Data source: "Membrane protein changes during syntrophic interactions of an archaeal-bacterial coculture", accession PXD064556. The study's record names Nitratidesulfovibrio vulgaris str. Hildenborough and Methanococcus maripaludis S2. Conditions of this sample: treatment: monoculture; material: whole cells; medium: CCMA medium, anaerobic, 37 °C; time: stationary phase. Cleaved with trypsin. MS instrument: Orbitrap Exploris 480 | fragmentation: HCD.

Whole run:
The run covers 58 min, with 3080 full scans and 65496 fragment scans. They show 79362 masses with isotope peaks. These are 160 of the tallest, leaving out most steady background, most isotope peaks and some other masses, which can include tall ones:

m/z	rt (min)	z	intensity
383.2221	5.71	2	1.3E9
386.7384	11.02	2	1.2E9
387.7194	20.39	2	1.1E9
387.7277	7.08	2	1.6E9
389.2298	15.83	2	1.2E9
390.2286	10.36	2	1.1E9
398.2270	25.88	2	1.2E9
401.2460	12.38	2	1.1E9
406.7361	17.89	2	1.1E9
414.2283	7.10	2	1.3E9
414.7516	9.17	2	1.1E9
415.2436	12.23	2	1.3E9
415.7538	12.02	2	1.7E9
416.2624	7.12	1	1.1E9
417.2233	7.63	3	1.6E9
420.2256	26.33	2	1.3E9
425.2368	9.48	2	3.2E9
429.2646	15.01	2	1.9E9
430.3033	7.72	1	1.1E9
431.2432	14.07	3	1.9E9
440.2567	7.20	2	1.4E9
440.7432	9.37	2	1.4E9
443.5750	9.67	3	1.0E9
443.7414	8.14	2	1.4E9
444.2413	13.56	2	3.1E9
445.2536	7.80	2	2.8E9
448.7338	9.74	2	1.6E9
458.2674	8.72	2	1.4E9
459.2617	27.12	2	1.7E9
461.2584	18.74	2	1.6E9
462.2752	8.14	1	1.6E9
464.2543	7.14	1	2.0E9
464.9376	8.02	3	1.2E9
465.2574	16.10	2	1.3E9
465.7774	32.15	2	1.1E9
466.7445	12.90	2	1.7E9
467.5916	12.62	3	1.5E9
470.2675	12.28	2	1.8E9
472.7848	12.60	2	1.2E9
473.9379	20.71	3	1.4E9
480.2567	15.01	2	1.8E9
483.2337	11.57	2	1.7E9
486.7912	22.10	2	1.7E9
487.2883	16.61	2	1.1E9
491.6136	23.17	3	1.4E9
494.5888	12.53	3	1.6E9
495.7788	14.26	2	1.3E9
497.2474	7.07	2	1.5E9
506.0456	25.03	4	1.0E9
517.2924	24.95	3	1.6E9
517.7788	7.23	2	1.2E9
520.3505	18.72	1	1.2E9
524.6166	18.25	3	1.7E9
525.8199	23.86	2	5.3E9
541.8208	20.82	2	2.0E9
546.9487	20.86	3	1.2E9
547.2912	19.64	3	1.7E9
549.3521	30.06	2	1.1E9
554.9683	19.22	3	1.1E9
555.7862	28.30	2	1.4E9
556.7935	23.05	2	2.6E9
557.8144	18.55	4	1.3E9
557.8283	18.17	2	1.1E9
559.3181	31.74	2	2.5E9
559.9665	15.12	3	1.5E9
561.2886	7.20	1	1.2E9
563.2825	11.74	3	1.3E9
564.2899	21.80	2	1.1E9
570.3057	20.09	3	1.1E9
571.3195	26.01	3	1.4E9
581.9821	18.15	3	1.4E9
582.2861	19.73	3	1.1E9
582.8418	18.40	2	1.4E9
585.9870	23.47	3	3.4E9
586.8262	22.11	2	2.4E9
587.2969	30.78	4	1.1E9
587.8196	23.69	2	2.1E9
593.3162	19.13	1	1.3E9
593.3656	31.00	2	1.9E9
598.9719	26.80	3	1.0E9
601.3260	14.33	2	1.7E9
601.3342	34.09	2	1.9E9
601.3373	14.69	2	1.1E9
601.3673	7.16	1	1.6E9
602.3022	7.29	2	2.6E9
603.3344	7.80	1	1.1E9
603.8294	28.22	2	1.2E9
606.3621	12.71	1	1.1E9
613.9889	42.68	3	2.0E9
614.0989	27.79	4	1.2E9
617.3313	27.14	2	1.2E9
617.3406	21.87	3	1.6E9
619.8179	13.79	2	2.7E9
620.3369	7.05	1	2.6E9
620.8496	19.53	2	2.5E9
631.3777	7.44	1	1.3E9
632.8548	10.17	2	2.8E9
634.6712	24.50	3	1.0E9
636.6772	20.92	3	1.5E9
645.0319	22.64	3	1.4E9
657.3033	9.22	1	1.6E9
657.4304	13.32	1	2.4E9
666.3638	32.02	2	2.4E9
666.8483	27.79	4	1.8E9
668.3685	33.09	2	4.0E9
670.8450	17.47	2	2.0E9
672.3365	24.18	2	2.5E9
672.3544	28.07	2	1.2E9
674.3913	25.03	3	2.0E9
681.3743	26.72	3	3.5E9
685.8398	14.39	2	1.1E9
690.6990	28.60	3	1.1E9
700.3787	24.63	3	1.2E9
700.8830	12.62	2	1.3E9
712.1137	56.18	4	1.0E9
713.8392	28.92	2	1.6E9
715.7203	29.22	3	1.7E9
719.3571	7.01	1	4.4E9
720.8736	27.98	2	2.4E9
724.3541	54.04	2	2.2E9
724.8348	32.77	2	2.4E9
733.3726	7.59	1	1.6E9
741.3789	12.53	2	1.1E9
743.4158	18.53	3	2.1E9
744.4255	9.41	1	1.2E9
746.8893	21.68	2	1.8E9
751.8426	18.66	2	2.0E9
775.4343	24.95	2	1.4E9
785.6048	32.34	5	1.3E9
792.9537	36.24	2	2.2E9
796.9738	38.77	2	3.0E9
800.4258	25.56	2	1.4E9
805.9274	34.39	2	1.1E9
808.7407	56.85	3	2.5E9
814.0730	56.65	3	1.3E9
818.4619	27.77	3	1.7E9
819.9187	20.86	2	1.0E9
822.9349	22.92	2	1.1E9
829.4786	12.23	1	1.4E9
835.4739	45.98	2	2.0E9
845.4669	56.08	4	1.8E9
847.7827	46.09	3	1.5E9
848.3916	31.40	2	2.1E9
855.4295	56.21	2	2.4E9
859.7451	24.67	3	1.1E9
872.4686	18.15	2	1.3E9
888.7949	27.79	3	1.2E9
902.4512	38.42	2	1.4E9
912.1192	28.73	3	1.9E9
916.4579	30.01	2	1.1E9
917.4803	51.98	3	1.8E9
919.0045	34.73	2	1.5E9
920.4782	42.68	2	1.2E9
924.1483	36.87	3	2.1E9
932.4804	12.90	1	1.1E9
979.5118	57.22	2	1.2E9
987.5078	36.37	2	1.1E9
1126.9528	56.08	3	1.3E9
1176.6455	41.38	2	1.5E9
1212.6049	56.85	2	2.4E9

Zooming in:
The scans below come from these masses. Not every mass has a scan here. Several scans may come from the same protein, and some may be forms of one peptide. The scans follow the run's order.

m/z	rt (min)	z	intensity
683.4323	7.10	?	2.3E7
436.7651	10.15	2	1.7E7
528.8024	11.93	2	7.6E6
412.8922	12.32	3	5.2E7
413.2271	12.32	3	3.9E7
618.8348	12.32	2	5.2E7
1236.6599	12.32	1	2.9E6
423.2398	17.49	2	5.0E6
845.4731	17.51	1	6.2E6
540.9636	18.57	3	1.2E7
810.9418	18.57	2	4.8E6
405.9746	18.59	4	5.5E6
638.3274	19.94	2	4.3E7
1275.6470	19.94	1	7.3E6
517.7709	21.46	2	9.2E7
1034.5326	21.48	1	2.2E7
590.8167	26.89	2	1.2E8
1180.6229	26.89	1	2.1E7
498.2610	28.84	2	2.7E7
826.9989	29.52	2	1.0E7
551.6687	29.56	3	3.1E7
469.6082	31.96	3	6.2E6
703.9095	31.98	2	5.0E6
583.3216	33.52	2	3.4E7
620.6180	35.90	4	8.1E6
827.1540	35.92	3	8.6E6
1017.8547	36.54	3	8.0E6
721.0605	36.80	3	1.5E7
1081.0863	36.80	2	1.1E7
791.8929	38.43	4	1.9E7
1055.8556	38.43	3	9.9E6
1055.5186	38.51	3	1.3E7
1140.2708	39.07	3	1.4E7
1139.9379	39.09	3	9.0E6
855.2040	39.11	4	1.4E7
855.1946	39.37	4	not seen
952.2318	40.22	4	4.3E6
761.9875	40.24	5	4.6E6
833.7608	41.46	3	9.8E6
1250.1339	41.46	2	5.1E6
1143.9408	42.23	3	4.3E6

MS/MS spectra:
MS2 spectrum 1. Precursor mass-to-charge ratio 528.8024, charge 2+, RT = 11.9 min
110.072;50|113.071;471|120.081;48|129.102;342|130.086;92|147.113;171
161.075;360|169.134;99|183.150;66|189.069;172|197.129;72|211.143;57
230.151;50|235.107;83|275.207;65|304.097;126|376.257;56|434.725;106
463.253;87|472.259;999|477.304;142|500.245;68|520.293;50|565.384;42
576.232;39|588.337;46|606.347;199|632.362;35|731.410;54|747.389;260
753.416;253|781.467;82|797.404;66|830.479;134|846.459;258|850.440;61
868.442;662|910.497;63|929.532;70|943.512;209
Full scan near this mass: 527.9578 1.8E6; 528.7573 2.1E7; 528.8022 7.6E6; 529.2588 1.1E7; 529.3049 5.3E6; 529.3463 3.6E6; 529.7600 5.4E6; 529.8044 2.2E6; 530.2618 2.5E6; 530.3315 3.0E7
Fragment matches: 129.10 [y1-H2O], 130.09 [y1-NH3], 147.11 [y1], 183.15 [a2], 211.14 [b2], 463.25 [y8-H2O^2+], 472.26 [y8^2+], 520.29 [parent-NH3^2+], 632.36 [y5], 747.39 [y6], 797.40 [b7], 846.46 [y7], 910.50 [b8], 943.51 [y8]
First choice: IPVDDEKLK (0.50) / LPVDDEKLK (0.50)
From: Carbamoyl phosphate synthase large chain (carB, Q6LYH8)
Probably co-isolated: GMDFETTKK [z=2] - 189.07 [b2], 275.21 [y2], 304.10 [b3], 376.26 [y3], 477.30 [y4], 606.35 [y5], 753.42 [y6], 868.44 [y7]

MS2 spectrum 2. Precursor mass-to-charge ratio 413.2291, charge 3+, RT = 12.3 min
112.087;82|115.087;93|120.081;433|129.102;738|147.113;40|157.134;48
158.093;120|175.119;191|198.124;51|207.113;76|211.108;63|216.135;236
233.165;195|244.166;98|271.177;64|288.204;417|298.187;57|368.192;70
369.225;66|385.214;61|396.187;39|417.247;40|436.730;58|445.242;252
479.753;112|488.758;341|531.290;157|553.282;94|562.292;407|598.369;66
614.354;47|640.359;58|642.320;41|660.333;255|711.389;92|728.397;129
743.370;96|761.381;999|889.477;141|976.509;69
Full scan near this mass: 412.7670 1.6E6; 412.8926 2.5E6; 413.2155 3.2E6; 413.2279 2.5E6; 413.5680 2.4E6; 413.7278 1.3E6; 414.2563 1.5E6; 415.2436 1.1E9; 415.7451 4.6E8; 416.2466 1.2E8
Fragment matches: 112.09 [immonium R-NH3], 120.08 [immonium F], 158.09 [y1-NH3], 175.12 [y1], 198.12 [internal SK-H2O], 216.14 [internal SK], 233.17 [a2], 271.18 [y2-NH3], 288.20 [y2], 417.25 [y3], 436.73 [y7-NH3^2+], 445.24 [y7^2+], 479.75 [y8-H2O^2+], 488.76 [y8^2+], 531.29 [y4], 553.28 [y9-H2O^2+], 562.29 [y9^2+], 642.32 [y5-H2O], 660.33 [y5], 743.37 [y6-H2O], 761.38 [y6], 889.48 [y7], 976.51 [y8]
First choice: IFSKTENEIR with an M+1 precursor (0.99)
From: Carbamoyl phosphate synthase large chain (carB, Q6LYH8)

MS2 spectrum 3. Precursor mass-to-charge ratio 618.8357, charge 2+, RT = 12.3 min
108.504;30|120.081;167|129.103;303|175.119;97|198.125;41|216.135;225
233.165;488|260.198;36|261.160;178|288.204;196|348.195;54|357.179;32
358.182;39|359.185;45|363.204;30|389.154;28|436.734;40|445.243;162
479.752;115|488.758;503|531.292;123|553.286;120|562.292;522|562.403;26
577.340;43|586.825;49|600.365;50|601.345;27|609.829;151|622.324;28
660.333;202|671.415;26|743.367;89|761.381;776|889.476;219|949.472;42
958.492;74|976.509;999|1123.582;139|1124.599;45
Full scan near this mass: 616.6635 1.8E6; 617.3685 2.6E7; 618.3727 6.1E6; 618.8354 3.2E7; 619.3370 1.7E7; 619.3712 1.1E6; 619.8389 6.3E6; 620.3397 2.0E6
Fragment matches: 120.08 [immonium F], 175.12 [y1], 198.13 [internal SK-H2O], 216.14 [internal SK], 233.17 [a2], 261.16 [b2], 288.20 [y2], 348.20 [b3], 357.18 [internal NEI], 363.20 [internal FSK], 445.24 [y7^2+], 479.75 [y8-H2O^2+], 488.76 [y8^2+], 531.29 [y4], 553.29 [y9-H2O^2+], 562.29 [y9^2+], 577.34 [b5], 609.83 [parent-H2O^2+], 660.33 [y5], 743.37 [y6-H2O], 761.38 [y6], 889.48 [y7], 949.47 [b8], 958.49 [y8-H2O], 976.51 [y8], 1123.58 [y9]
First choice: IFSKTENEIR (0.99)
From: Carbamoyl phosphate synthase large chain (carB, Q6LYH8)

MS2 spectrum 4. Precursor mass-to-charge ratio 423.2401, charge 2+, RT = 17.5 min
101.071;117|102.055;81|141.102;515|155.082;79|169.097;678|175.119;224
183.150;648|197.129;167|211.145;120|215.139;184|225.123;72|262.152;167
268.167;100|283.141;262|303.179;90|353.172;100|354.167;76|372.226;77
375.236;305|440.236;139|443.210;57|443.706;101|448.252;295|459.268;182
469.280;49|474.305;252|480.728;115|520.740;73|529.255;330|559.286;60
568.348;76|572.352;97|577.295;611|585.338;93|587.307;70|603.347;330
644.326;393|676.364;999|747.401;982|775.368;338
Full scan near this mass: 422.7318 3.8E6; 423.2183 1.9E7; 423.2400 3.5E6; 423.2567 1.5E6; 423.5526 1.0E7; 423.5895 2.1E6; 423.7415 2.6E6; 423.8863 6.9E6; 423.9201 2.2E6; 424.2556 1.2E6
Fragment matches: 102.06 [a1], 175.12 [y1], 215.14 [a2], 225.12 [b2-H2O], 262.15 [y2], 354.17 [b3-H2O], 375.24 [y3], 474.31 [y4], 585.34 [y5-H2O], 603.35 [y5]
First choice: ELEVISR (0.95)
From: Carbamoyl phosphate synthase large chain (carB, Q6LYH8)

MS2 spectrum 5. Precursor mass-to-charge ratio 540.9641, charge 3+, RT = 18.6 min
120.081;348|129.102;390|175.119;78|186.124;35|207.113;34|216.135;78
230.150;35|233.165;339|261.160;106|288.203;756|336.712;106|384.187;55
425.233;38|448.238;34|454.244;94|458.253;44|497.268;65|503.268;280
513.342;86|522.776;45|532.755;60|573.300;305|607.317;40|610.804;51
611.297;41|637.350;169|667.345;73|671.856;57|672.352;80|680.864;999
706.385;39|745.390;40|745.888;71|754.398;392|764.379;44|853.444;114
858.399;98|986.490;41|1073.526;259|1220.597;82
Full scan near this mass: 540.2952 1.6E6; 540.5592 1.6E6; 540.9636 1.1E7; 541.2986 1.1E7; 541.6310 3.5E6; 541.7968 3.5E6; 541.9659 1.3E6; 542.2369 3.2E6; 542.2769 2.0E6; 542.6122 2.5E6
Against scan 3, this peptide measures about 384.21 Da heavier. Shared peaks include scan 3's b2, y1 and y2. Moved by the same mass, divided by the ion's charge: that scan's y7^2+ to 637.35 (y10^2+ here), y8^2+ to 680.86 (y11^2+ here), y9^2+ to 754.40 (y12^2+ here).
Fragment matches: 120.08 [immonium F], 175.12 [y1], 216.14 [internal SK], 230.15 [internal KT], 233.17 [a2], 261.16 [b2], 288.20 [y2], 336.71 [y5^2+], 425.23 [y10^3+], 454.24 [y11^3+], 458.25 [y7^2+], 503.27 [y12^3+], 522.78 [y8^2+], 573.30 [y9^2+], 637.35 [y10^2+], 667.35 [b11^2+], 671.86 [y11-H2O^2+], 672.35 [y11-NH3^2+], 680.86 [y11^2+], 706.39 [b6], 745.39 [y12-H2O^2+], 745.89 [y12-NH3^2+], 754.40 [y12^2+]
First choice: IFSKTENEIRDLR (0.99)
From: Carbamoyl phosphate synthase large chain (carB, Q6LYH8)

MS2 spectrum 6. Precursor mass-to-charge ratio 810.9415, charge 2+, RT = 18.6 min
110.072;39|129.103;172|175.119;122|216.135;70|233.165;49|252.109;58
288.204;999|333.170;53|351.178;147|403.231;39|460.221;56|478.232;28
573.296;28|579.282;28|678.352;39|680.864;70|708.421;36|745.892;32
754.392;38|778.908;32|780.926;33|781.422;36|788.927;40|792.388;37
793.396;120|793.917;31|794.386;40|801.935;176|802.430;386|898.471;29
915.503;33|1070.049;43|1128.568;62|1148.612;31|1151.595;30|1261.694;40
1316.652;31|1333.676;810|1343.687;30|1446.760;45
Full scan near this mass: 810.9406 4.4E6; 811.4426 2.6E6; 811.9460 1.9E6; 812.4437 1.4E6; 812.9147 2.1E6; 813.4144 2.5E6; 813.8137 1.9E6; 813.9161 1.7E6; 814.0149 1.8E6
The same neutral mass as scan 5, in a different charge state and at about the same time. Shared peaks include scan 5's y1, y2, y9^2+, y11^2+ and y12^2+.
Fragment matches: 175.12 [y1], 216.14 [internal SK], 233.17 [a2], 288.20 [y2], 403.23 [y3], 573.30 [y9^2+], 680.86 [y11^2+], 745.89 [y12-NH3^2+], 754.39 [y12^2+], 801.94 [parent-H2O^2+], 802.43 [parent-NH3^2+], 898.47 [y7-NH3], 915.50 [y7], 1128.57 [y9-NH3], 1316.65 [b11-NH3], 1333.68 [b11], 1343.69 [y11-NH3], 1446.76 [b12]
First choice: IFSKTENEIRDLR (0.99)
From: Carbamoyl phosphate synthase large chain (carB, Q6LYH8)

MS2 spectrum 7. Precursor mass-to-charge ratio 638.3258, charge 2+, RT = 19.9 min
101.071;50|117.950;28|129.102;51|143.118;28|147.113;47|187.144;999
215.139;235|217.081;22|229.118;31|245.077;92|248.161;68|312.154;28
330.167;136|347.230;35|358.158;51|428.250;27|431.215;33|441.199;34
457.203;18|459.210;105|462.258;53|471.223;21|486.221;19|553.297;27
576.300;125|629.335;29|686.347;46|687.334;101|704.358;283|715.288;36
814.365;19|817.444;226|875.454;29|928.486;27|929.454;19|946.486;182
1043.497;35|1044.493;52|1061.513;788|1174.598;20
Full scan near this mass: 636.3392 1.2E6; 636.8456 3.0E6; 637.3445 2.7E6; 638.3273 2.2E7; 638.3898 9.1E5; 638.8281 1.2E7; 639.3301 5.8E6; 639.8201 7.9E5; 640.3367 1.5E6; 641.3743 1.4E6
Fragment matches: 101.07 [immonium Q], 129.10 [y1-H2O], 147.11 [y1], 187.14 [a2], 215.14 [b2], 217.08 [internal DE-CO], 229.12 [internal LD], 245.08 [internal DE], 248.16 [y2], 312.15 [b3-H2O], 330.17 [b3], 347.23 [y3], 431.22 [a4], 441.20 [b4-H2O], 457.20 [internal QNDV], 459.21 [b4], 462.26 [y4], 471.22 [internal IQND], 486.22 [internal DEIQ], 576.30 [y5], 686.35 [y6-H2O], 687.33 [y6-NH3], 704.36 [y6], 817.44 [y7], 929.45 [y8-NH3], 946.49 [y8], 1043.50 [y9-H2O], 1044.49 [y9-NH3], 1061.51 [y9], 1174.60 [y10]
First choice: TLDEIQNDVTK (0.99)
From: Carbamoyl phosphate synthase large chain (carB, Q6LYH8)

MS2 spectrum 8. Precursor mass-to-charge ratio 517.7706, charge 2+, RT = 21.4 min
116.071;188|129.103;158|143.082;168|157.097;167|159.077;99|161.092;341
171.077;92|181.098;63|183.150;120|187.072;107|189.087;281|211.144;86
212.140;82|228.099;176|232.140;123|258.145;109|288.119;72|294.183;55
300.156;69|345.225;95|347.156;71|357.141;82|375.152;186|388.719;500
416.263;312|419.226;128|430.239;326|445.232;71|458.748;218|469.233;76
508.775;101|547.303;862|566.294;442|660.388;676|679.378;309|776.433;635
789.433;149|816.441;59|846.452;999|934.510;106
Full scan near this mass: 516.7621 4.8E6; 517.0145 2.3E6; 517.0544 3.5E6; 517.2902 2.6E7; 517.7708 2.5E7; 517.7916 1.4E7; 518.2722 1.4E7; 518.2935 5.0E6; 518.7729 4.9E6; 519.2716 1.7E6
Fragment matches: 159.08 [internal TG], 161.09 [a2], 171.08 [b2-H2O], 187.07 [internal GE], 189.09 [b2], 228.10 [b3-H2O], 232.14 [y2], 288.12 [internal TGE], 300.16 [internal GEI], 345.23 [y3], 347.16 [a4], 357.14 [b4-H2O], 375.15 [b4], 416.26 [y4], 547.30 [y5], 660.39 [y6], 789.43 [y7], 846.45 [y8]
First choice: STGEIMAIGR (0.99)
From: Carbamoyl phosphate synthase large chain (carB, Q6LYH8)
Probably co-isolated: VGTPLFSNAK [z=2] - 157.10 [b2], 258.15 [b3], 419.23 [y4], 566.29 [y5], 679.38 [y6], 776.43 [y7]

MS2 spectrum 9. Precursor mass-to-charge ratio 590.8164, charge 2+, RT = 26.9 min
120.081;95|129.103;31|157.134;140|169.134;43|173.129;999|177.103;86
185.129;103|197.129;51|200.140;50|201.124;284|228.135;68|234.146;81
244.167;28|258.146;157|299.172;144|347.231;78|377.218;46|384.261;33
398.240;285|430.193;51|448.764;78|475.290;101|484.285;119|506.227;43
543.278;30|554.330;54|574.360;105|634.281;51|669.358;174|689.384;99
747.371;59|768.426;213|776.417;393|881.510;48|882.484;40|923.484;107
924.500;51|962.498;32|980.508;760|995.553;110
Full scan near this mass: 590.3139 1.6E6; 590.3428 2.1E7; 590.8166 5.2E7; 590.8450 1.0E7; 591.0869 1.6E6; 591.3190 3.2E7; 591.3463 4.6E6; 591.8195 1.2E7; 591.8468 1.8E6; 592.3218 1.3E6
Fragment matches: 120.08 [immonium F], 129.10 [y1-H2O], 173.13 [a2], 200.14 [internal VQ-CO], 201.12 [b2], 228.14 [internal VQ], 234.15 [y2], 258.15 [b3], 347.23 [y3], 430.19 [internal SDVQ], 475.29 [y4], 574.36 [y5], 689.38 [y6], 776.42 [y7], 923.48 [y8], 962.50 [y9-H2O], 980.51 [y9]
First choice: SLGFSDVQISK (0.99)
From: Carbamoyl phosphate synthase large chain (carB, Q6LYH8)
Probably co-isolated: ALNLVDGVPGPK [z=2] - 185.13 [b2], 244.17 [y2], 299.17 [b3], 398.24 [y4], 554.33 [y6], 669.36 [y7], 768.43 [y8], 881.51 [y9], 995.55 [y10]

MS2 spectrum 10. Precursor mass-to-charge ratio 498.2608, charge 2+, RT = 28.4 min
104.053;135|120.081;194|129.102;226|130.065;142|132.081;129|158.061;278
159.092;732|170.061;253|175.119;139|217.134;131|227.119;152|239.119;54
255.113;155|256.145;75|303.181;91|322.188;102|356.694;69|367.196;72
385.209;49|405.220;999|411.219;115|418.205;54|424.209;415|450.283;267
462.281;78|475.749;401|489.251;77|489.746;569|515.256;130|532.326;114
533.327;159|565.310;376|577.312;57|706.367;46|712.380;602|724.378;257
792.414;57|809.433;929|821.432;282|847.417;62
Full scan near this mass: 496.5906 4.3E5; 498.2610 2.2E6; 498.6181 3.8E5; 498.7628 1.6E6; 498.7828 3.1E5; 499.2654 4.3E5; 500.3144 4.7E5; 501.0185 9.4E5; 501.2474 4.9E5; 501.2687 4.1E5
Fragment matches: 120.08 [immonium F], 159.09 [immonium W], 175.12 [y1], 256.15 [a2], 322.19 [y2], 356.69 [y5^2+], 405.22 [y6^2+], 450.28 [y3], 489.25 [parent-H2O^2+], 489.75 [parent-NH3^2+], 565.31 [y4], 712.38 [y5], 809.43 [y6]
First choice: WPFDKFR (0.99)
From: Carbamoyl phosphate synthase large chain (carB, Q6LYH8)

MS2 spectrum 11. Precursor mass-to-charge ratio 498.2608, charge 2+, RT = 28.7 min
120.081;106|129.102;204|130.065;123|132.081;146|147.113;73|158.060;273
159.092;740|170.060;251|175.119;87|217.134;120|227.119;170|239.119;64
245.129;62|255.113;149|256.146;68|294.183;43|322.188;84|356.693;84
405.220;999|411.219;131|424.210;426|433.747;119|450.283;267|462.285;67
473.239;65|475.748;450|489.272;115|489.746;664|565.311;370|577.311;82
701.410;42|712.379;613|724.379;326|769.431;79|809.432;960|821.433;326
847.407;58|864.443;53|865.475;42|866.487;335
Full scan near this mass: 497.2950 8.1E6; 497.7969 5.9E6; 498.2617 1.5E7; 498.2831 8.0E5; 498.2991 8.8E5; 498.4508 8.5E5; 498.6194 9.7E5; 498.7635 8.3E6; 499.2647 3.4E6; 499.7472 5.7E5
The same precursor as scan 10 and at about the same time. Shared peaks include scan 10's y1, y2, y3, y4, y5, y5^2+, y6 and y6^2+.
Fragment matches: 120.08 [immonium F], 159.09 [immonium W], 175.12 [y1], 217.13 [internal PF-CO], 245.13 [internal PF], 256.15 [a2], 322.19 [y2], 356.69 [y5^2+], 405.22 [y6^2+], 450.28 [y3], 489.75 [parent-NH3^2+], 565.31 [y4], 712.38 [y5], 809.43 [y6]
First choice: WPFDKFR (0.99)
From: Carbamoyl phosphate synthase large chain (carB, Q6LYH8)

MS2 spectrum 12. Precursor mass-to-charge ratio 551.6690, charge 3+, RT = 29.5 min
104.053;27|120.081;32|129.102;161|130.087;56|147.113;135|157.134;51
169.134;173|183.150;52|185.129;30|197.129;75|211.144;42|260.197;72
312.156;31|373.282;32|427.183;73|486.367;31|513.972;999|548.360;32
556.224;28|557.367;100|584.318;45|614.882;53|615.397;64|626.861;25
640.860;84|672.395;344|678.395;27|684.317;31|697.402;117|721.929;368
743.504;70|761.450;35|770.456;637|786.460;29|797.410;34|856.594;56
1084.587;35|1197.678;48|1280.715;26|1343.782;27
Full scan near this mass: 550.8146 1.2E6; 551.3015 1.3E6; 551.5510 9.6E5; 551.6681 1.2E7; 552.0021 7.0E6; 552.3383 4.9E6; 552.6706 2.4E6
Fragment matches: 129.10 [y1-H2O], 130.09 [y1-NH3], 147.11 [y1], 169.13 [internal PV-CO], 183.15 [a2], 197.13 [internal PV], 211.14 [b2], 260.20 [y2], 312.16 [internal PVD], 373.28 [y3], 427.18 [internal PVDD], 486.37 [y4], 513.97 [y13^3+], 548.36 [y9-H2O^2+], 556.22 [internal PVDDE], 557.37 [y9^2+], 584.32 [b10^2+], 614.88 [y10^2+], 640.86 [b11^2+], 672.40 [y11^2+], 684.32 [internal PVDDEK], 697.40 [b12^2+], 721.93 [y12^2+], 743.50 [y6], 761.45 [y13-H2O^2+], 770.46 [y13^2+], 797.41 [b7], 856.59 [y7], 1280.72 [b11], 1343.78 [y11]
First choice: IPVDDEKLKEILLK (0.50) / LPVDDEKLKEILLK (0.50)
From: Carbamoyl phosphate synthase large chain (carB, Q6LYH8)

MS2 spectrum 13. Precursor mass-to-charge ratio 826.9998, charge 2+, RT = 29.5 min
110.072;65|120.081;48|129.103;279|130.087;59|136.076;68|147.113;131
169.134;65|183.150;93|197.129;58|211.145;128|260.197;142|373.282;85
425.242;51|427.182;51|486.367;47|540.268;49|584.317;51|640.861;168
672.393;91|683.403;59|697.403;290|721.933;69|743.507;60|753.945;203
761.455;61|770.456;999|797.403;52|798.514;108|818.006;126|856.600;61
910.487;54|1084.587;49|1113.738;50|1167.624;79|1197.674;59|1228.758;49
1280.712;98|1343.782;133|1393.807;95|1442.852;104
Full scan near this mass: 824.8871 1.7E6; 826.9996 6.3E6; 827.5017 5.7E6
Fragment matches: 129.10 [y1-H2O], 130.09 [y1-NH3], 147.11 [y1], 169.13 [internal PV-CO], 183.15 [a2], 197.13 [internal PV], 211.15 [b2], 260.20 [y2], 373.28 [y3], 425.24 [b4], 427.18 [internal PVDD], 486.37 [y4], 540.27 [b5], 584.32 [b10^2+], 640.86 [b11^2+], 672.39 [y11^2+], 697.40 [b12^2+], 721.93 [y12^2+], 743.51 [y6], 753.95 [b13^2+], 761.46 [y13-H2O^2+], 770.46 [y13^2+], 797.40 [b7], 910.49 [b8], 1113.74 [y9], 1167.62 [b10], 1228.76 [y10], 1280.71 [b11], 1343.78 [y11], 1393.81 [b12], 1442.85 [y12]
First choice: IPVDDEKLKEILLK (0.50) / LPVDDEKLKEILLK (0.50)
From: Carbamoyl phosphate synthase large chain (carB, Q6LYH8)

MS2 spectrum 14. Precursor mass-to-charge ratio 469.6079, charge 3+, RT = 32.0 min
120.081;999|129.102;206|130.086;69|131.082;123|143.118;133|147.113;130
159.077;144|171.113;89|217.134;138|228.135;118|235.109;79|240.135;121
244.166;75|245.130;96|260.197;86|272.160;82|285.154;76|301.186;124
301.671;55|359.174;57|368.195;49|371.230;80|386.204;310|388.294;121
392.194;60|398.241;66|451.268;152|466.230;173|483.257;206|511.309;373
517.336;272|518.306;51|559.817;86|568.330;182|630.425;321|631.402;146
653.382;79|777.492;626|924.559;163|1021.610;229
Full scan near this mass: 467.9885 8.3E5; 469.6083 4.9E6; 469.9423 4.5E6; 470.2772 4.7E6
Fragment matches: 120.08 [immonium F], 129.10 [y1-H2O], 130.09 [y1-NH3], 131.08 [a2], 143.12 [internal GI-CO], 147.11 [y1], 159.08 [b2], 171.11 [internal GI], 217.13 [internal PF-CO], 228.14 [internal IN], 244.17 [a3], 245.13 [internal PF], 260.20 [y2], 272.16 [b3], 285.15 [internal GIN], 359.17 [internal NPF], 368.20 [b4-H2O], 371.23 [internal IEK], 386.20 [b4], 388.29 [y3], 466.23 [b5-NH3], 483.26 [b5], 511.31 [y8^2+], 517.34 [y4], 559.82 [y9-NH3^2+], 568.33 [y9^2+], 630.43 [y5], 653.38 [y11^2+], 777.49 [y6], 924.56 [y7], 1021.61 [y8]
First choice: TGINPFFIEKIK (0.99)
From: Carbamoyl phosphate synthase large chain (carB, Q6LYH8)

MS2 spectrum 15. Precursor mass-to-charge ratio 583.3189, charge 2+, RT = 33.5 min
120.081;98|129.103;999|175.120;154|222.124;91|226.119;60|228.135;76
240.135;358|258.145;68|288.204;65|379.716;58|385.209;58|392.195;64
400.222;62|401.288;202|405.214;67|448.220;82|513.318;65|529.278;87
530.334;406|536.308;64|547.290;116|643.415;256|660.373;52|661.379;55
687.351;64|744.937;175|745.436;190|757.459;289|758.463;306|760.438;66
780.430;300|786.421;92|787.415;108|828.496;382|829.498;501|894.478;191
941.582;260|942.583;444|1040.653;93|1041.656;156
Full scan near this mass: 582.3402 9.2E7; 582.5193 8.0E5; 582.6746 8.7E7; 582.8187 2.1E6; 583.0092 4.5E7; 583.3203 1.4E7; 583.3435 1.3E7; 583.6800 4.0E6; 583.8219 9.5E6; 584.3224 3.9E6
Fragment matches: 120.08 [immonium F], 129.10 [y1-H2O], 258.15 [y2-H2O], 536.31 [y4], 780.43 [y6], 894.48 [y7]
First choice: TGINPFFIEK (0.90)
From: Carbamoyl phosphate synthase large chain (carB, Q6LYH8)
Probably co-isolated: EKFGDKVIANLELLR [z=3] - 175.12 [y1], 288.20 [y2], 401.29 [y3], 405.21 [b3], 643.42 [y5], 757.46 [y6], 828.50 [y7], 941.58 [y8], 1040.65 [y9]

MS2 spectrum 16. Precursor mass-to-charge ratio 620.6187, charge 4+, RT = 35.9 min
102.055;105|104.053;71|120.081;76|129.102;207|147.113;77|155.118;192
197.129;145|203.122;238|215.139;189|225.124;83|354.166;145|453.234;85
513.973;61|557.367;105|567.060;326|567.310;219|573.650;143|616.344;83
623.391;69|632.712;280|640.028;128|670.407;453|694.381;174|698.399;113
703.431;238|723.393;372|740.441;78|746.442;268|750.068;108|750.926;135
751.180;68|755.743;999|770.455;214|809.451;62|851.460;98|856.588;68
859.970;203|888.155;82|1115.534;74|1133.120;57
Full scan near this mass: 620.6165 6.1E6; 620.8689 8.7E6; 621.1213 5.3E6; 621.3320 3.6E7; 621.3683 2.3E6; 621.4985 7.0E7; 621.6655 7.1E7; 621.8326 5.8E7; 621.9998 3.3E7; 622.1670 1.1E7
Fragment matches: 102.06 [a1], 129.10 [y1-H2O], 147.11 [y1], 215.14 [a2], 225.12 [b2-H2O], 354.17 [b3-H2O], 453.23 [b4-H2O], 513.97 [y13^3+], 557.37 [y9^2+], 632.71 [y16^3+], 670.41 [y17^3+], 703.43 [y18^3+], 746.44 [y19^3+], 770.46 [y13^2+], 809.45 [b7-H2O], 856.59 [y7], 859.97 [b15-H2O^2+]
First choice: ELEVISRIPVDDEKLKEILLK (0.45) / ELEVISRLPVDDEKLKEILLK (0.45)
From: Carbamoyl phosphate synthase large chain (carB, Q6LYH8)

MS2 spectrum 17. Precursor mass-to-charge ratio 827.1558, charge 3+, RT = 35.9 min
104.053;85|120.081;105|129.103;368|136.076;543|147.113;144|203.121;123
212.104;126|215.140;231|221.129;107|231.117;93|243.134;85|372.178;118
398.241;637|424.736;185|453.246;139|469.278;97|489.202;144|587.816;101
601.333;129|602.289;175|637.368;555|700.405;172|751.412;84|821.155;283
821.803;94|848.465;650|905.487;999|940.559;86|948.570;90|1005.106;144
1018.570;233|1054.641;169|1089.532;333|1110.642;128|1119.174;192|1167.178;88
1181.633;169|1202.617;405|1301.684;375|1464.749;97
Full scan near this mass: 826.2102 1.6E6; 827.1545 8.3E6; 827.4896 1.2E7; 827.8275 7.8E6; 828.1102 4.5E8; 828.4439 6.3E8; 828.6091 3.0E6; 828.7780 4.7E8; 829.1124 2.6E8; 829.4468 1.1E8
Fragment matches: 129.10 [y1-H2O], 147.11 [y1], 215.14 [a2], 243.13 [b2], 372.18 [b3], 821.16 [parent-H2O^3+], 940.56 [b8], 948.57 [y16^2+], 1005.11 [y17^2+], 1054.64 [y18^2+], 1110.64 [b19^2+], 1119.17 [y19^2+], 1167.18 [b20^2+]
First choice: ELEVISRIPVDDEKLKEILLK (0.45) / ELEVISRLPVDDEKLKEILLK (0.45)
From: Carbamoyl phosphate synthase large chain (carB, Q6LYH8)
Probably co-isolated: MVEEIKPDFIVYIGPNPAAPGPK [z=3] - 231.12 [b2], 398.24 [y4], 469.28 [y5], 489.20 [b4], 602.29 [b5], 637.37 [y7], 751.41 [y8], 848.47 [y9], 905.49 [y10], 1018.57 [y11], 1089.53 [b9], 1181.63 [y12], 1202.62 [b10], 1301.68 [b11], 1464.75 [b12]

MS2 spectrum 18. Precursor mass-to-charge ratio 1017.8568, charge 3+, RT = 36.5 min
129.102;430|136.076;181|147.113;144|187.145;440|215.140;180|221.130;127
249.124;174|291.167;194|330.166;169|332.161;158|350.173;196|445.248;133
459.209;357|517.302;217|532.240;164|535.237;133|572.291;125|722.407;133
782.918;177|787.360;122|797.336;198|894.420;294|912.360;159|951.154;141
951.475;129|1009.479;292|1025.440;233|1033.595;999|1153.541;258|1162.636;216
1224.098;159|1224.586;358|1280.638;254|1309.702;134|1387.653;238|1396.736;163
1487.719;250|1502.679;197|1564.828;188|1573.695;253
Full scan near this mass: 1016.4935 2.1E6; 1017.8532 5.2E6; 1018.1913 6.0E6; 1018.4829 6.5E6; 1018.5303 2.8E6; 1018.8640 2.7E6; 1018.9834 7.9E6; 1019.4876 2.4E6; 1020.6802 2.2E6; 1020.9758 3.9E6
Relative to scan 7, the neutral mass is about 1775.91 Da heavier. Shared peaks include scan 7's b2, b3, b4 and y1.
Fragment matches: 129.10 [y1-H2O], 136.08 [immonium Y], 147.11 [y1], 187.15 [a2], 215.14 [b2], 330.17 [b3], 459.21 [b4], 517.30 [y9^2+], 532.24 [internal PASFE], 572.29 [b5], 722.41 [y6], 782.92 [y14^2+], 1033.60 [y9], 1162.64 [y10], 1309.70 [y11], 1396.74 [y12], 1487.72 [b13], 1564.83 [y14]
First choice: TLDEIQNDVTKETPASFEPTIDYVVVK (0.90)
From: Carbamoyl phosphate synthase large chain (carB, Q6LYH8)
Probably co-isolated: TFTIADYAKLDFDEDSGK [z=2] - 249.12 [b2], 291.17 [y3], 350.17 [b3], 535.24 [y5], 797.34 [y7], 912.36 [y8], 1025.44 [y9], 1153.54 [y10], 1573.70 [y14]

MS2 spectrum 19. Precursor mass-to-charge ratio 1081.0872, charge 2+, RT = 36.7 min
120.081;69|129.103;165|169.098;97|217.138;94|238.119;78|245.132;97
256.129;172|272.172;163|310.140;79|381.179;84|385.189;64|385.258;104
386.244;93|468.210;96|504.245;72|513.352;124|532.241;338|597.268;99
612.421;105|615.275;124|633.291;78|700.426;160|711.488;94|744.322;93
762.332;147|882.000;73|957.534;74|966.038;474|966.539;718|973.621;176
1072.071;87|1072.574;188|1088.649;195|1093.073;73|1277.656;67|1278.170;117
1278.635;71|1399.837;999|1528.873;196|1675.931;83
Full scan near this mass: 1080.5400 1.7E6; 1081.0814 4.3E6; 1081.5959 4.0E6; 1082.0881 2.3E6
Fragment matches: 120.08 [immonium F], 169.10 [internal PA], 238.12 [internal PAS-H2O], 256.13 [internal PAS], 272.17 [y2], 310.14 [b3-H2O], 381.18 [b4-H2O], 385.26 [y3], 468.21 [b5-H2O], 513.35 [y4], 532.24 [internal PASFE], 612.42 [y5], 615.28 [b6-H2O], 633.29 [b6], 700.43 [y12^2+], 711.49 [y6], 744.32 [b7-H2O], 762.33 [b7], 882.00 [y15^2+], 957.53 [y17-NH3^2+], 966.04 [y17^2+], 966.54 [y17^2+ isotope], 973.62 [y8], 1072.07 [parent-H2O^2+], 1072.57 [parent-NH3^2+], 1088.65 [y9], 1399.84 [y12], 1528.87 [y13], 1675.93 [y14]
First choice: ETPASFEPTIDYVVVKIPR (0.99)
From: Carbamoyl phosphate synthase large chain (carB, Q6LYH8)

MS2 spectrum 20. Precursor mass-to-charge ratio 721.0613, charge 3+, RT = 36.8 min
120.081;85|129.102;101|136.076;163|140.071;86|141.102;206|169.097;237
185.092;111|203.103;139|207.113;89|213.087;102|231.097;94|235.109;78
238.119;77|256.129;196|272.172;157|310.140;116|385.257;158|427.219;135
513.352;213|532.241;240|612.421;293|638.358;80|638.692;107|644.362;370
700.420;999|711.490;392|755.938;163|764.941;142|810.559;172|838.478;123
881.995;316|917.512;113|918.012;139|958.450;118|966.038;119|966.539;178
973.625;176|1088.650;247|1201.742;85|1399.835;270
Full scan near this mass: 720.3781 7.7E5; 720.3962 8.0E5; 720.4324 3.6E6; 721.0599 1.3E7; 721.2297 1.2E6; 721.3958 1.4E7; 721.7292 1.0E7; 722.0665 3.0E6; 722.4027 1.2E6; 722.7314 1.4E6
The same neutral mass as scan 19, in a different charge state and at about the same time. The peaks in common include that scan's y5, y6, y8, y9, y12, y12^2+, y15^2+ and y17^2+.
Fragment matches: 120.08 [immonium F], 136.08 [immonium Y], 141.10 [internal PA-CO], 169.10 [internal PA], 203.10 [a2], 207.11 [internal SF-CO], 213.09 [b2-H2O], 231.10 [b2], 235.11 [internal SF], 238.12 [internal PAS-H2O], 256.13 [internal PAS], 272.17 [y2], 310.14 [b3-H2O], 385.26 [y3], 427.22 [internal PTID], 513.35 [y4], 532.24 [internal PASFE], 612.42 [y5], 644.36 [y17^3+], 700.42 [y12^2+], 711.49 [y6], 755.94 [y13-H2O^2+], 764.94 [y13^2+], 810.56 [y7], 838.48 [y14^2+], 882.00 [y15^2+], 917.51 [y16^2+], 918.01 [y16^2+ isotope], 966.04 [y17^2+], 966.54 [y17^2+ isotope], 973.63 [y8], 1088.65 [y9], 1201.74 [y10], 1399.84 [y12]
First choice: ETPASFEPTIDYVVVKIPR (0.99)
From: Carbamoyl phosphate synthase large chain (carB, Q6LYH8)

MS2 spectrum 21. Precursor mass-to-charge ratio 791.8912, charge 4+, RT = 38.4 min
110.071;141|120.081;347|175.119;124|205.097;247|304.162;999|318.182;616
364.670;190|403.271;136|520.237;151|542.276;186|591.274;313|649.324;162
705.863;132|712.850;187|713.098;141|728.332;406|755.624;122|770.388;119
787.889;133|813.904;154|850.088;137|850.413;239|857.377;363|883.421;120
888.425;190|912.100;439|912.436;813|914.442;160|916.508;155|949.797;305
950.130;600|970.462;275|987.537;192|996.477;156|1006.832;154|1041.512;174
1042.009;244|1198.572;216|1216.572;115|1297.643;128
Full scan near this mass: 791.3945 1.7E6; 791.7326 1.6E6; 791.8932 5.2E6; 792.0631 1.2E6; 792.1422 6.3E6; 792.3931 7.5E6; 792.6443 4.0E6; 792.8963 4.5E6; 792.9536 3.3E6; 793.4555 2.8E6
Fragment matches: 110.07 [immonium H], 120.08 [immonium F], 175.12 [y1], 205.10 [b2], 304.16 [y2], 318.18 [b3], 364.67 [y6^2+], 520.24 [y4], 542.28 [y9^2+], 591.27 [y5], 649.32 [y11^2+], 705.86 [y12^2+], 728.33 [y6], 770.39 [y13^2+], 813.90 [y14^2+], 857.38 [y7], 888.43 [y23^3+], 912.10 [y24^3+], 912.44 [y24^3+ isotope], 914.44 [y16^2+], 949.80 [y25^3+], 950.13 [y25^3+ isotope], 970.46 [y8], 1041.51 [b19^2+], 1042.01 [b19^2+ isotope], 1198.57 [y10], 1297.64 [y11]
First choice: FGIIADGKDKEYSNSEIVDILEHATDER (0.50) / FGLIADGKDKEYSNSEIVDILEHATDER (0.50)
From: Carbamoyl phosphate synthase large chain (carB, Q6LYH8)

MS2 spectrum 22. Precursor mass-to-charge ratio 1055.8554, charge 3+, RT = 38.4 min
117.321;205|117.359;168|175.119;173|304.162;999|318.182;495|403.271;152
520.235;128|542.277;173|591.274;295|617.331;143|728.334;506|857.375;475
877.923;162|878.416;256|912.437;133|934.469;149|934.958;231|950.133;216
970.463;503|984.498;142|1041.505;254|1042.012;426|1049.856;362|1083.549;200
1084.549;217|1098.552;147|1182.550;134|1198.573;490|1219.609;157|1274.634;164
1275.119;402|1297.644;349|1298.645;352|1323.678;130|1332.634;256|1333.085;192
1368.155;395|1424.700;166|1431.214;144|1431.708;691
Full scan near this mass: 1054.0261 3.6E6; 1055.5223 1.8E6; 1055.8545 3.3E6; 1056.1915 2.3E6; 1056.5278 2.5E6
Fragment matches: 175.12 [y1], 304.16 [y2], 318.18 [b3], 520.24 [y4], 542.28 [y9^2+], 591.27 [y5], 617.33 [b6], 728.33 [y6], 857.38 [y7], 878.42 [b16^2+], 934.96 [b17^2+], 970.46 [y8], 984.50 [b18^2+], 1042.01 [b19^2+], 1049.86 [parent-H2O^3+], 1083.55 [y9], 1084.55 [y9 isotope], 1098.55 [b20^2+], 1182.55 [y20^2+], 1198.57 [y10], 1219.61 [b22^2+], 1275.12 [y22^2+], 1297.64 [y11], 1298.65 [y11 isotope], 1332.63 [y23^2+], 1368.16 [y24^2+], 1424.70 [b13], 1431.71 [b26^2+]
First choice: FGIIADGKDKEYSN(deam)SEIVDILEHATDER (0.65) / FGLIADGKDKEYSN(deam)SEIVDILEHATDER (0.15)
From: Carbamoyl phosphate synthase large chain (carB, Q6LYH8), if the peptide is right

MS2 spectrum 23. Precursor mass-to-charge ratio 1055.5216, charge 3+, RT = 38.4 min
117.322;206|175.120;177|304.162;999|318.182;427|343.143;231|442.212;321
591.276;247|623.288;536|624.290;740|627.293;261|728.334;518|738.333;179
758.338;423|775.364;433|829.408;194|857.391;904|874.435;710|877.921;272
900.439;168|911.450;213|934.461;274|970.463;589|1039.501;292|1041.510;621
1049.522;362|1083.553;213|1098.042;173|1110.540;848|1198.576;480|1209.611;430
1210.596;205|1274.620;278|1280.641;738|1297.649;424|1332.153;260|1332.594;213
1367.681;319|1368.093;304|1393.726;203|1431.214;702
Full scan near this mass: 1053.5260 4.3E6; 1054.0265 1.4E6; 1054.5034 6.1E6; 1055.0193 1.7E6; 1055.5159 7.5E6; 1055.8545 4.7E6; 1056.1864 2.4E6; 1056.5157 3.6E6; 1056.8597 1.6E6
Fragment matches: 175.12 [y1], 304.16 [y2], 318.18 [b3], 591.28 [y5], 728.33 [y6], 877.92 [b16^2+], 934.46 [b17^2+], 970.46 [y8], 1041.51 [b19^2+], 1049.52 [parent-H2O^3+], 1083.55 [y9], 1098.04 [b20^2+], 1198.58 [y10], 1210.60 [b22-NH3^2+], 1274.62 [y22^2+], 1297.65 [y11], 1431.21 [b26^2+]
First choice: FGIIADGKDKEYSNSEIVDILEHATDER (0.45) / FGLIADGKDKEYSNSEIVDILEHATDER (0.45)
From: Carbamoyl phosphate synthase large chain (carB, Q6LYH8)

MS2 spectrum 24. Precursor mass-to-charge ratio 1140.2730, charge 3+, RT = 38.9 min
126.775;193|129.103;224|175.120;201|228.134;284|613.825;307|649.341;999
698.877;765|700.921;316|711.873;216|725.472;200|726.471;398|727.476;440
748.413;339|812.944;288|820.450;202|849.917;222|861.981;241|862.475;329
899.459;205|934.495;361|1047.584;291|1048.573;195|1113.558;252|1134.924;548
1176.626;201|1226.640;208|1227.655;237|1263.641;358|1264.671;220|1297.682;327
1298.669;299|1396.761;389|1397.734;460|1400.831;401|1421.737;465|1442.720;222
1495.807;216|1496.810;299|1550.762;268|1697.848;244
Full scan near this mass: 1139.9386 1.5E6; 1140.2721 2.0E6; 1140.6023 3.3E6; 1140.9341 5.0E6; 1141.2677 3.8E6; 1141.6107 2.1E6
Fragment matches: 175.12 [y1], 1264.67 [b12-H2O], 1397.73 [b13], 1496.81 [b14]
First choice: ALAVRDTLVVDEDVTYHVGNIRYFGDLIVR (0.35)

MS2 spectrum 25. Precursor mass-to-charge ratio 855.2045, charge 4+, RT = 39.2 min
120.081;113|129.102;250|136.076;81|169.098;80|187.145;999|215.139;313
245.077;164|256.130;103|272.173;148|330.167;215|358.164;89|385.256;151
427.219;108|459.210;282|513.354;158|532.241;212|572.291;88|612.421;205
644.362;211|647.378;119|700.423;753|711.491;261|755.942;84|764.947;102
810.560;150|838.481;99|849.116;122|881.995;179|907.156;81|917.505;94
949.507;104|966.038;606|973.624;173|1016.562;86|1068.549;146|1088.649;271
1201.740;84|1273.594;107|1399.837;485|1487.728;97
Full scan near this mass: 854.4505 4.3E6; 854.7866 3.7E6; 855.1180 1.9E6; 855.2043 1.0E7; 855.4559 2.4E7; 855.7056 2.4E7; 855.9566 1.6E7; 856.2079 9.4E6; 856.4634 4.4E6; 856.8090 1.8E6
Compared with scan 18, the neutral mass is about 366.24 Da heavier. Recurring here: that scan's b2, b3, b4, b5 and b13. Shifted by that mass, divided by the ion's charge: scan 18's y1 to 513.35 (y4 here), y6 to 1088.65 (y9 here), y9 to 1399.84 (y12 here), y9^2+ to 700.42 (y12^2+ here), y14^2+ to 966.04 (y17^2+ here).
Fragment matches: 120.08 [immonium F], 136.08 [immonium Y], 169.10 [internal PA], 187.15 [a2], 215.14 [b2], 245.08 [internal DE], 256.13 [internal PAS], 272.17 [y2], 330.17 [b3], 358.16 [internal LDE], 385.26 [y3], 427.22 [internal PTID], 459.21 [b4], 513.35 [y4], 532.24 [internal PASFE], 572.29 [b5], 612.42 [y5], 644.36 [y17^3+], 700.42 [y12^2+], 711.49 [y6], 755.94 [y13-H2O^2+], 764.95 [y13^2+], 810.56 [y7], 838.48 [y14^2+], 882.00 [y15^2+], 917.51 [y16^2+], 949.51 [y25^3+], 966.04 [y17^2+], 973.62 [y8], 1016.56 [y18^2+], 1068.55 [y28^3+], 1088.65 [y9], 1201.74 [y10], 1399.84 [y12], 1487.73 [b13]
First choice: TLDEIQNDVTKETPASFEPTIDYVVVKIPR (0.99)
From: Carbamoyl phosphate synthase large chain (carB, Q6LYH8)

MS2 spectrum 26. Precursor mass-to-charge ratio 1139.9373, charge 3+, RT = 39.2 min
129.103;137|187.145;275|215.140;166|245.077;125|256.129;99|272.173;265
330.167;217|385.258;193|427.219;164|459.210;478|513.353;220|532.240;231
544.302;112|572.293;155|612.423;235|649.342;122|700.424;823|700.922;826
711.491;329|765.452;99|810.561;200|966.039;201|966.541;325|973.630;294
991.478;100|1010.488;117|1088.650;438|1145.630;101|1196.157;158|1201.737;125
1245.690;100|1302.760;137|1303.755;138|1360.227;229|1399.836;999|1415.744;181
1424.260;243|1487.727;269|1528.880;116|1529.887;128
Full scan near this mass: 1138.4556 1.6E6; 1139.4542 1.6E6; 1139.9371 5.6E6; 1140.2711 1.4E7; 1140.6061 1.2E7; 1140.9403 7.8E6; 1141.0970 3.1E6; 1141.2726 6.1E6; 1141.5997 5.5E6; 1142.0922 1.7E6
Same neutral mass as scan 25, in a different charge state and at about the same time. Shared peaks include scan 25's y6, y7, y8, y9, y10, y12, y12^2+ and y17^2+.
Fragment matches: 187.15 [a2], 215.14 [b2], 245.08 [internal DE], 256.13 [internal PAS], 272.17 [y2], 330.17 [b3], 385.26 [y3], 427.22 [internal PTID], 459.21 [b4], 513.35 [y4], 532.24 [internal PASFE], 544.30 [a5], 572.29 [b5], 612.42 [y5], 700.42 [y12^2+], 700.92 [y12^2+ isotope], 711.49 [y6], 810.56 [y7], 966.04 [y17^2+], 966.54 [y17^2+ isotope], 973.63 [y8], 1010.49 [b9-H2O], 1088.65 [y9], 1201.74 [y10], 1399.84 [y12], 1487.73 [b13], 1528.88 [y13], 1529.89 [y13 isotope]
First choice: TLDEIQNDVTKETPASFEPTIDYVVVKIPR (0.99)
From: Carbamoyl phosphate synthase large chain (carB, Q6LYH8)

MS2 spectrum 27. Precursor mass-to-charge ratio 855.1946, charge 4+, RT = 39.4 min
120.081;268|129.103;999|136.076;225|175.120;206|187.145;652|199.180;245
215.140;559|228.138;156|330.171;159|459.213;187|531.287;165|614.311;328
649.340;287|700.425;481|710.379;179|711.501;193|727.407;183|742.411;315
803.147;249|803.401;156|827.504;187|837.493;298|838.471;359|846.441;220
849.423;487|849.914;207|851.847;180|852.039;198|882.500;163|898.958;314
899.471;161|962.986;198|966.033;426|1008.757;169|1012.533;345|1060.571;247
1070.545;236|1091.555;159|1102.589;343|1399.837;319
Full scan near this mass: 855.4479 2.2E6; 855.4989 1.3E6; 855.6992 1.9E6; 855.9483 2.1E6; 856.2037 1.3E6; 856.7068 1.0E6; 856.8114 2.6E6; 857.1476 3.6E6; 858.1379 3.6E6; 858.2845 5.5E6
The same precursor as scan 25 and at about the same time. Recurring here: that scan's b2, b3, b4, y6, y12, y12^2+, y14^2+ and y17^2+.
Fragment matches: 120.08 [immonium F], 136.08 [immonium Y], 175.12 [y1], 187.15 [a2], 215.14 [b2], 330.17 [b3], 459.21 [b4], 700.43 [y12^2+], 711.50 [y6], 838.47 [y14^2+], 966.03 [y17^2+], 1399.84 [y12]
First choice: TLDEIQNDVTKETPASFEPTIDYVVVKIPR (0.90)
From: Carbamoyl phosphate synthase large chain (carB, Q6LYH8)

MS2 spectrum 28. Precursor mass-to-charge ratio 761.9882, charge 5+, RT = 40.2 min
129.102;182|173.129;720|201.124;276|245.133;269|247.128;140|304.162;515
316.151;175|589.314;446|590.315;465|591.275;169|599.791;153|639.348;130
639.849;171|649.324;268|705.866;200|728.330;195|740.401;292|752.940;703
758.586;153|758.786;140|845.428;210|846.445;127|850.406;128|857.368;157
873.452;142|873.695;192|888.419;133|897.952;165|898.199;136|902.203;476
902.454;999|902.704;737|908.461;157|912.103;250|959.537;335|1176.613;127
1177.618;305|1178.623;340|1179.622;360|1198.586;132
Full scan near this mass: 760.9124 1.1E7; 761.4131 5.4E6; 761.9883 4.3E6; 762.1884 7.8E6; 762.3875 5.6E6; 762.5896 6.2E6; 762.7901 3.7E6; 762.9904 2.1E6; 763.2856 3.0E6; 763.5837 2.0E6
Fragment matches: 173.13 [a2], 201.12 [b2], 304.16 [y2], 316.15 [b3], 591.28 [y5], 599.79 [y10^2+], 649.32 [y11^2+], 705.87 [y12^2+], 728.33 [y6], 758.59 [parent-NH3^5+], 758.79 [parent-NH3^5+ isotope], 846.45 [b8], 857.37 [y7], 888.42 [y23^3+], 908.46 [b25^3+], 912.10 [y24^3+], 959.54 [b9], 1198.59 [y10]
First choice: SLDIGRFGIIADGKDKEYSNSEIVDILEHATDER (0.45) / SLDIGRFGLIADGKDKEYSNSEIVDILEHATDER (0.45)
From: Carbamoyl phosphate synthase large chain (carB, Q6LYH8)

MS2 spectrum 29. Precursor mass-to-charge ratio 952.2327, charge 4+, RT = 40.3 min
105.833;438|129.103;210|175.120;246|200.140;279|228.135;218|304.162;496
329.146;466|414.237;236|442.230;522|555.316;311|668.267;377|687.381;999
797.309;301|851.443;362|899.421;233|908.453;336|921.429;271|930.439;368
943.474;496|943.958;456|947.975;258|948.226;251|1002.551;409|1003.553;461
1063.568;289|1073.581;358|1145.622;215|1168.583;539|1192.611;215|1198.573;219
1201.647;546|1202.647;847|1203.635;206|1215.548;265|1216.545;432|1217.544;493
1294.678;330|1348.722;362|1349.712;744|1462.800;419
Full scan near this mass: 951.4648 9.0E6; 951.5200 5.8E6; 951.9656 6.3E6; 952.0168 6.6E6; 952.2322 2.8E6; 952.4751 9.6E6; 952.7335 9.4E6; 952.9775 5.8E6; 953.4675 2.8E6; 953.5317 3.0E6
Fragment matches: 175.12 [y1], 304.16 [y2], 908.45 [b25^3+], 947.98 [parent-NH3^4+], 948.23 [parent-NH3^4+ isotope], 1198.57 [y10]
First choice: SLDIGRFGIIADGKDKEYSNSEIVDILEHATDER (0.30) / SLDIGRFGLIADGKDKEYSNSEIVDILEHATDER (0.30)
From: Carbamoyl phosphate synthase large chain (carB, Q6LYH8), if the peptide is right
Probably co-isolated: AADAILFGAAGETAADVIVK [z=2] - 329.15 [b4], 442.23 [b5], 555.32 [b6], 1002.55 [y10], 1073.58 [y11], 1201.65 [y13]

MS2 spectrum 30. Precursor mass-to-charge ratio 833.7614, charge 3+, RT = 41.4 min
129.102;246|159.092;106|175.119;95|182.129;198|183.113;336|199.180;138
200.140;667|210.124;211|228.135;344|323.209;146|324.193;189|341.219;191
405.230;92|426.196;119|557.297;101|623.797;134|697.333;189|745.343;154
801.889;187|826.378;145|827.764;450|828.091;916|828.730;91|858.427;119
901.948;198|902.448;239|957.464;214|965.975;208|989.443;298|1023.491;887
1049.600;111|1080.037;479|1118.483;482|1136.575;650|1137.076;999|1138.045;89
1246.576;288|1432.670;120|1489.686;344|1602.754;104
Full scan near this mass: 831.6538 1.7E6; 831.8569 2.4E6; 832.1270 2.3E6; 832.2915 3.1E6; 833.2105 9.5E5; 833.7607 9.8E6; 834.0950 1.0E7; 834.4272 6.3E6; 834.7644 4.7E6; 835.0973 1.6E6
Fragment matches: 159.09 [immonium W], 175.12 [y1], 200.14 [a2], 210.12 [b2-H2O], 228.14 [b2], 323.21 [b3-H2O], 324.19 [b3-NH3], 341.22 [b3], 405.23 [y3], 623.80 [y9^2+], 697.33 [y5], 745.34 [y11^2+], 801.89 [y12^2+], 826.38 [y6], 827.76 [parent-H2O^3+], 828.09 [parent-NH3^3+], 858.43 [y13^2+], 901.95 [y14^2+], 902.45 [y14^2+ isotope], 957.46 [y15-NH3^2+], 965.98 [y15^2+], 989.44 [y7], 1023.49 [y16^2+], 1049.60 [b10-H2O], 1080.04 [y17^2+], 1118.48 [y8], 1136.58 [y18^2+], 1137.08 [y18^2+ isotope], 1246.58 [y9], 1432.67 [y10], 1489.69 [y11], 1602.75 [y12]
First choice: QVLIDQSLLGWKEYEYEVMR (0.99)
From: Carbamoyl phosphate synthase large chain (carB, Q6LYH8)

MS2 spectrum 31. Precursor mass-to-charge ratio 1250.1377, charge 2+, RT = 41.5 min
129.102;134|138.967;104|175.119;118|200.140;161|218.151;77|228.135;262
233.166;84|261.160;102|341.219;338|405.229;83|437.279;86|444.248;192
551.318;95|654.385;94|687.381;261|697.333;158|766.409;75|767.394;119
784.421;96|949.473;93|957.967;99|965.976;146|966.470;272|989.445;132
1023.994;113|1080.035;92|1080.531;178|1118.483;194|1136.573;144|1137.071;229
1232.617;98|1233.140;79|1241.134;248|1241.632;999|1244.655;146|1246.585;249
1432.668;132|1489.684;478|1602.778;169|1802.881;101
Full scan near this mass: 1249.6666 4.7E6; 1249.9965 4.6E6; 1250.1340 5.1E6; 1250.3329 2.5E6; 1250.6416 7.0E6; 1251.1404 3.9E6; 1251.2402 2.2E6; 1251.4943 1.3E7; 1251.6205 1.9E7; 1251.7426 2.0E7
Same neutral mass as scan 30, in a different charge state and at about the same time. Shared peaks include scan 30's y8, y9, y10, y11, y12, y15^2+, y17^2+ and y18^2+.
Fragment matches: 175.12 [y1], 200.14 [a2], 228.14 [b2], 341.22 [b3], 405.23 [y3], 437.28 [b4-NH3], 551.32 [b5-H2O], 697.33 [y5], 766.41 [b7-H2O], 767.39 [b7-NH3], 784.42 [b7], 965.98 [y15^2+], 966.47 [y15^2+ isotope], 989.45 [y7], 1080.04 [y17^2+], 1080.53 [y17^2+ isotope], 1118.48 [y8], 1136.57 [y18^2+], 1137.07 [y18^2+ isotope], 1241.13 [parent-H2O^2+], 1241.63 [parent-NH3^2+], 1246.59 [y9], 1432.67 [y10], 1489.68 [y11], 1602.78 [y12], 1802.88 [y14]
First choice: QVLIDQSLLGWKEYEYEVMR (0.99)
From: Carbamoyl phosphate synthase large chain (carB, Q6LYH8)

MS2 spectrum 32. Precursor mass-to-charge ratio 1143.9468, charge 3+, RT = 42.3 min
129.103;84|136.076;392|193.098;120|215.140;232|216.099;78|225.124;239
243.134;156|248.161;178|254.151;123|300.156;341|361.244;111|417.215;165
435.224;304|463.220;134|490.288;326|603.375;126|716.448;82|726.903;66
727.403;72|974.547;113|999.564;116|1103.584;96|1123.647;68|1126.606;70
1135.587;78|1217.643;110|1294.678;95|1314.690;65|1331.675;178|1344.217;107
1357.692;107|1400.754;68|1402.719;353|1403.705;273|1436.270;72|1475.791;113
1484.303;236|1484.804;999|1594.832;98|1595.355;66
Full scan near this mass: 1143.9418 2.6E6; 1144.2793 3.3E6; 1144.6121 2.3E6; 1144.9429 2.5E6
Fragment matches: 129.10 [y1-H2O], 136.08 [immonium Y], 215.14 [a2], 216.10 [internal GGT], 225.12 [b2-H2O], 243.13 [b2], 248.16 [y2], 300.16 [b3], 361.24 [y3], 417.22 [internal PAFT], 435.22 [a4], 463.22 [b4], 490.29 [y4], 603.38 [y5], 716.45 [y6], 974.55 [y8], 999.56 [b9], 1103.58 [y9], 1217.64 [y10], 1331.68 [y11], 1357.69 [b27^2+], 1402.72 [y12], 1475.79 [y29-NH3^2+], 1484.30 [y29^2+]
First choice: ELGYPAIVRPAFTLGGTGGGIANNEEELIEITK (0.90)
From: Carbamoyl phosphate synthase large chain (carB, Q6LYH8)

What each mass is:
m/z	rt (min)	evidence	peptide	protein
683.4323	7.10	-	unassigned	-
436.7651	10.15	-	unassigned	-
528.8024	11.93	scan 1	IPVDDEKLK (I or L uncertain)	carB
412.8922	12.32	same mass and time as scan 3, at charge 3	IFSKTENEIR	carB
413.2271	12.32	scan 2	IFSKTENEIR with an M+1 precursor	carB
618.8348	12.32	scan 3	IFSKTENEIR	carB
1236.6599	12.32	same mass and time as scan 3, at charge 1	IFSKTENEIR	carB
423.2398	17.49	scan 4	ELEVISR	carB
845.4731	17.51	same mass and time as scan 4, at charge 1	ELEVISR	carB
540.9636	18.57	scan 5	IFSKTENEIRDLR	carB
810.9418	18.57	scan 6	IFSKTENEIRDLR	carB
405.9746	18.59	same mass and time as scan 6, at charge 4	IFSKTENEIRDLR	carB
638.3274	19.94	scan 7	TLDEIQNDVTK	carB
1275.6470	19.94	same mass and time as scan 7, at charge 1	TLDEIQNDVTK	carB
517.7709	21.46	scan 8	STGEIMAIGR	carB
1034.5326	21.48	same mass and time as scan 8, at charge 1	STGEIMAIGR	carB
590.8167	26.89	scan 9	SLGFSDVQISK	carB
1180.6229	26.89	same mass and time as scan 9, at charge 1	SLGFSDVQISK	carB
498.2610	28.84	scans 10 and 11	WPFDKFR	carB
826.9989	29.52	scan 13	IPVDDEKLKEILLK (I or L uncertain)	carB
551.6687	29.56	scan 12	IPVDDEKLKEILLK (I or L uncertain)	carB
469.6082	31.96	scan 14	TGINPFFIEKIK	carB
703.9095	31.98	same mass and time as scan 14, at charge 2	TGINPFFIEKIK	carB
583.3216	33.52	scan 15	TGINPFFIEK	carB
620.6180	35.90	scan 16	ELEVISRIPVDDEKLKEILLK (I or L uncertain)	carB
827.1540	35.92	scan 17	ELEVISRIPVDDEKLKEILLK (I or L uncertain)	carB
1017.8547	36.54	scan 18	TLDEIQNDVTKETPASFEPTIDYVVVK	carB
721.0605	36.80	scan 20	ETPASFEPTIDYVVVKIPR	carB
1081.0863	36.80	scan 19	ETPASFEPTIDYVVVKIPR	carB
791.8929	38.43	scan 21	FGIIADGKDKEYSNSEIVDILEHATDER (I or L uncertain)	carB
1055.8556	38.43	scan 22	FGIIADGKDKEYSN(deam)SEIVDILEHATDER (uncertain)	carB, if the peptide is right
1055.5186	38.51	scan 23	FGIIADGKDKEYSNSEIVDILEHATDER (I or L uncertain)	carB
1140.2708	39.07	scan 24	ALAVRDTLVVDEDVTYHVGNIRYFGDLIVR (only a guess)	-
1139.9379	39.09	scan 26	TLDEIQNDVTKETPASFEPTIDYVVVKIPR	carB
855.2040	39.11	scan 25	TLDEIQNDVTKETPASFEPTIDYVVVKIPR	carB
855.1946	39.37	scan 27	TLDEIQNDVTKETPASFEPTIDYVVVKIPR	carB
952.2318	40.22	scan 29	SLDIGRFGIIADGKDKEYSNSEIVDILEHATDER (only a guess)	carB, if the peptide is right
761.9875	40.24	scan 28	SLDIGRFGIIADGKDKEYSNSEIVDILEHATDER (I or L uncertain)	carB
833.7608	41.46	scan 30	QVLIDQSLLGWKEYEYEVMR	carB
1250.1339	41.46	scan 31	QVLIDQSLLGWKEYEYEVMR	carB
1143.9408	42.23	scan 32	ELGYPAIVRPAFTLGGTGGGIANNEEELIEITK	carB

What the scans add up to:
- Scans 1, 2, 3, 4, 5, 6, 7, 8, 9, 10, 11, 12, 13, 14, 15, 16, 17, 18, 19, 20, 21, 23, 25, 26, 27, 28, 30, 31 and 32: 19 peptides of Carbamoyl phosphate synthase large chain (carB, Q6LYH8). These scans cover residues 160-192, 202-221, 329-365, 377-386, 398-431, 452-463, 471-491 and 494-517 of its 1081 residues. Scans 22 and 29 may belong here too.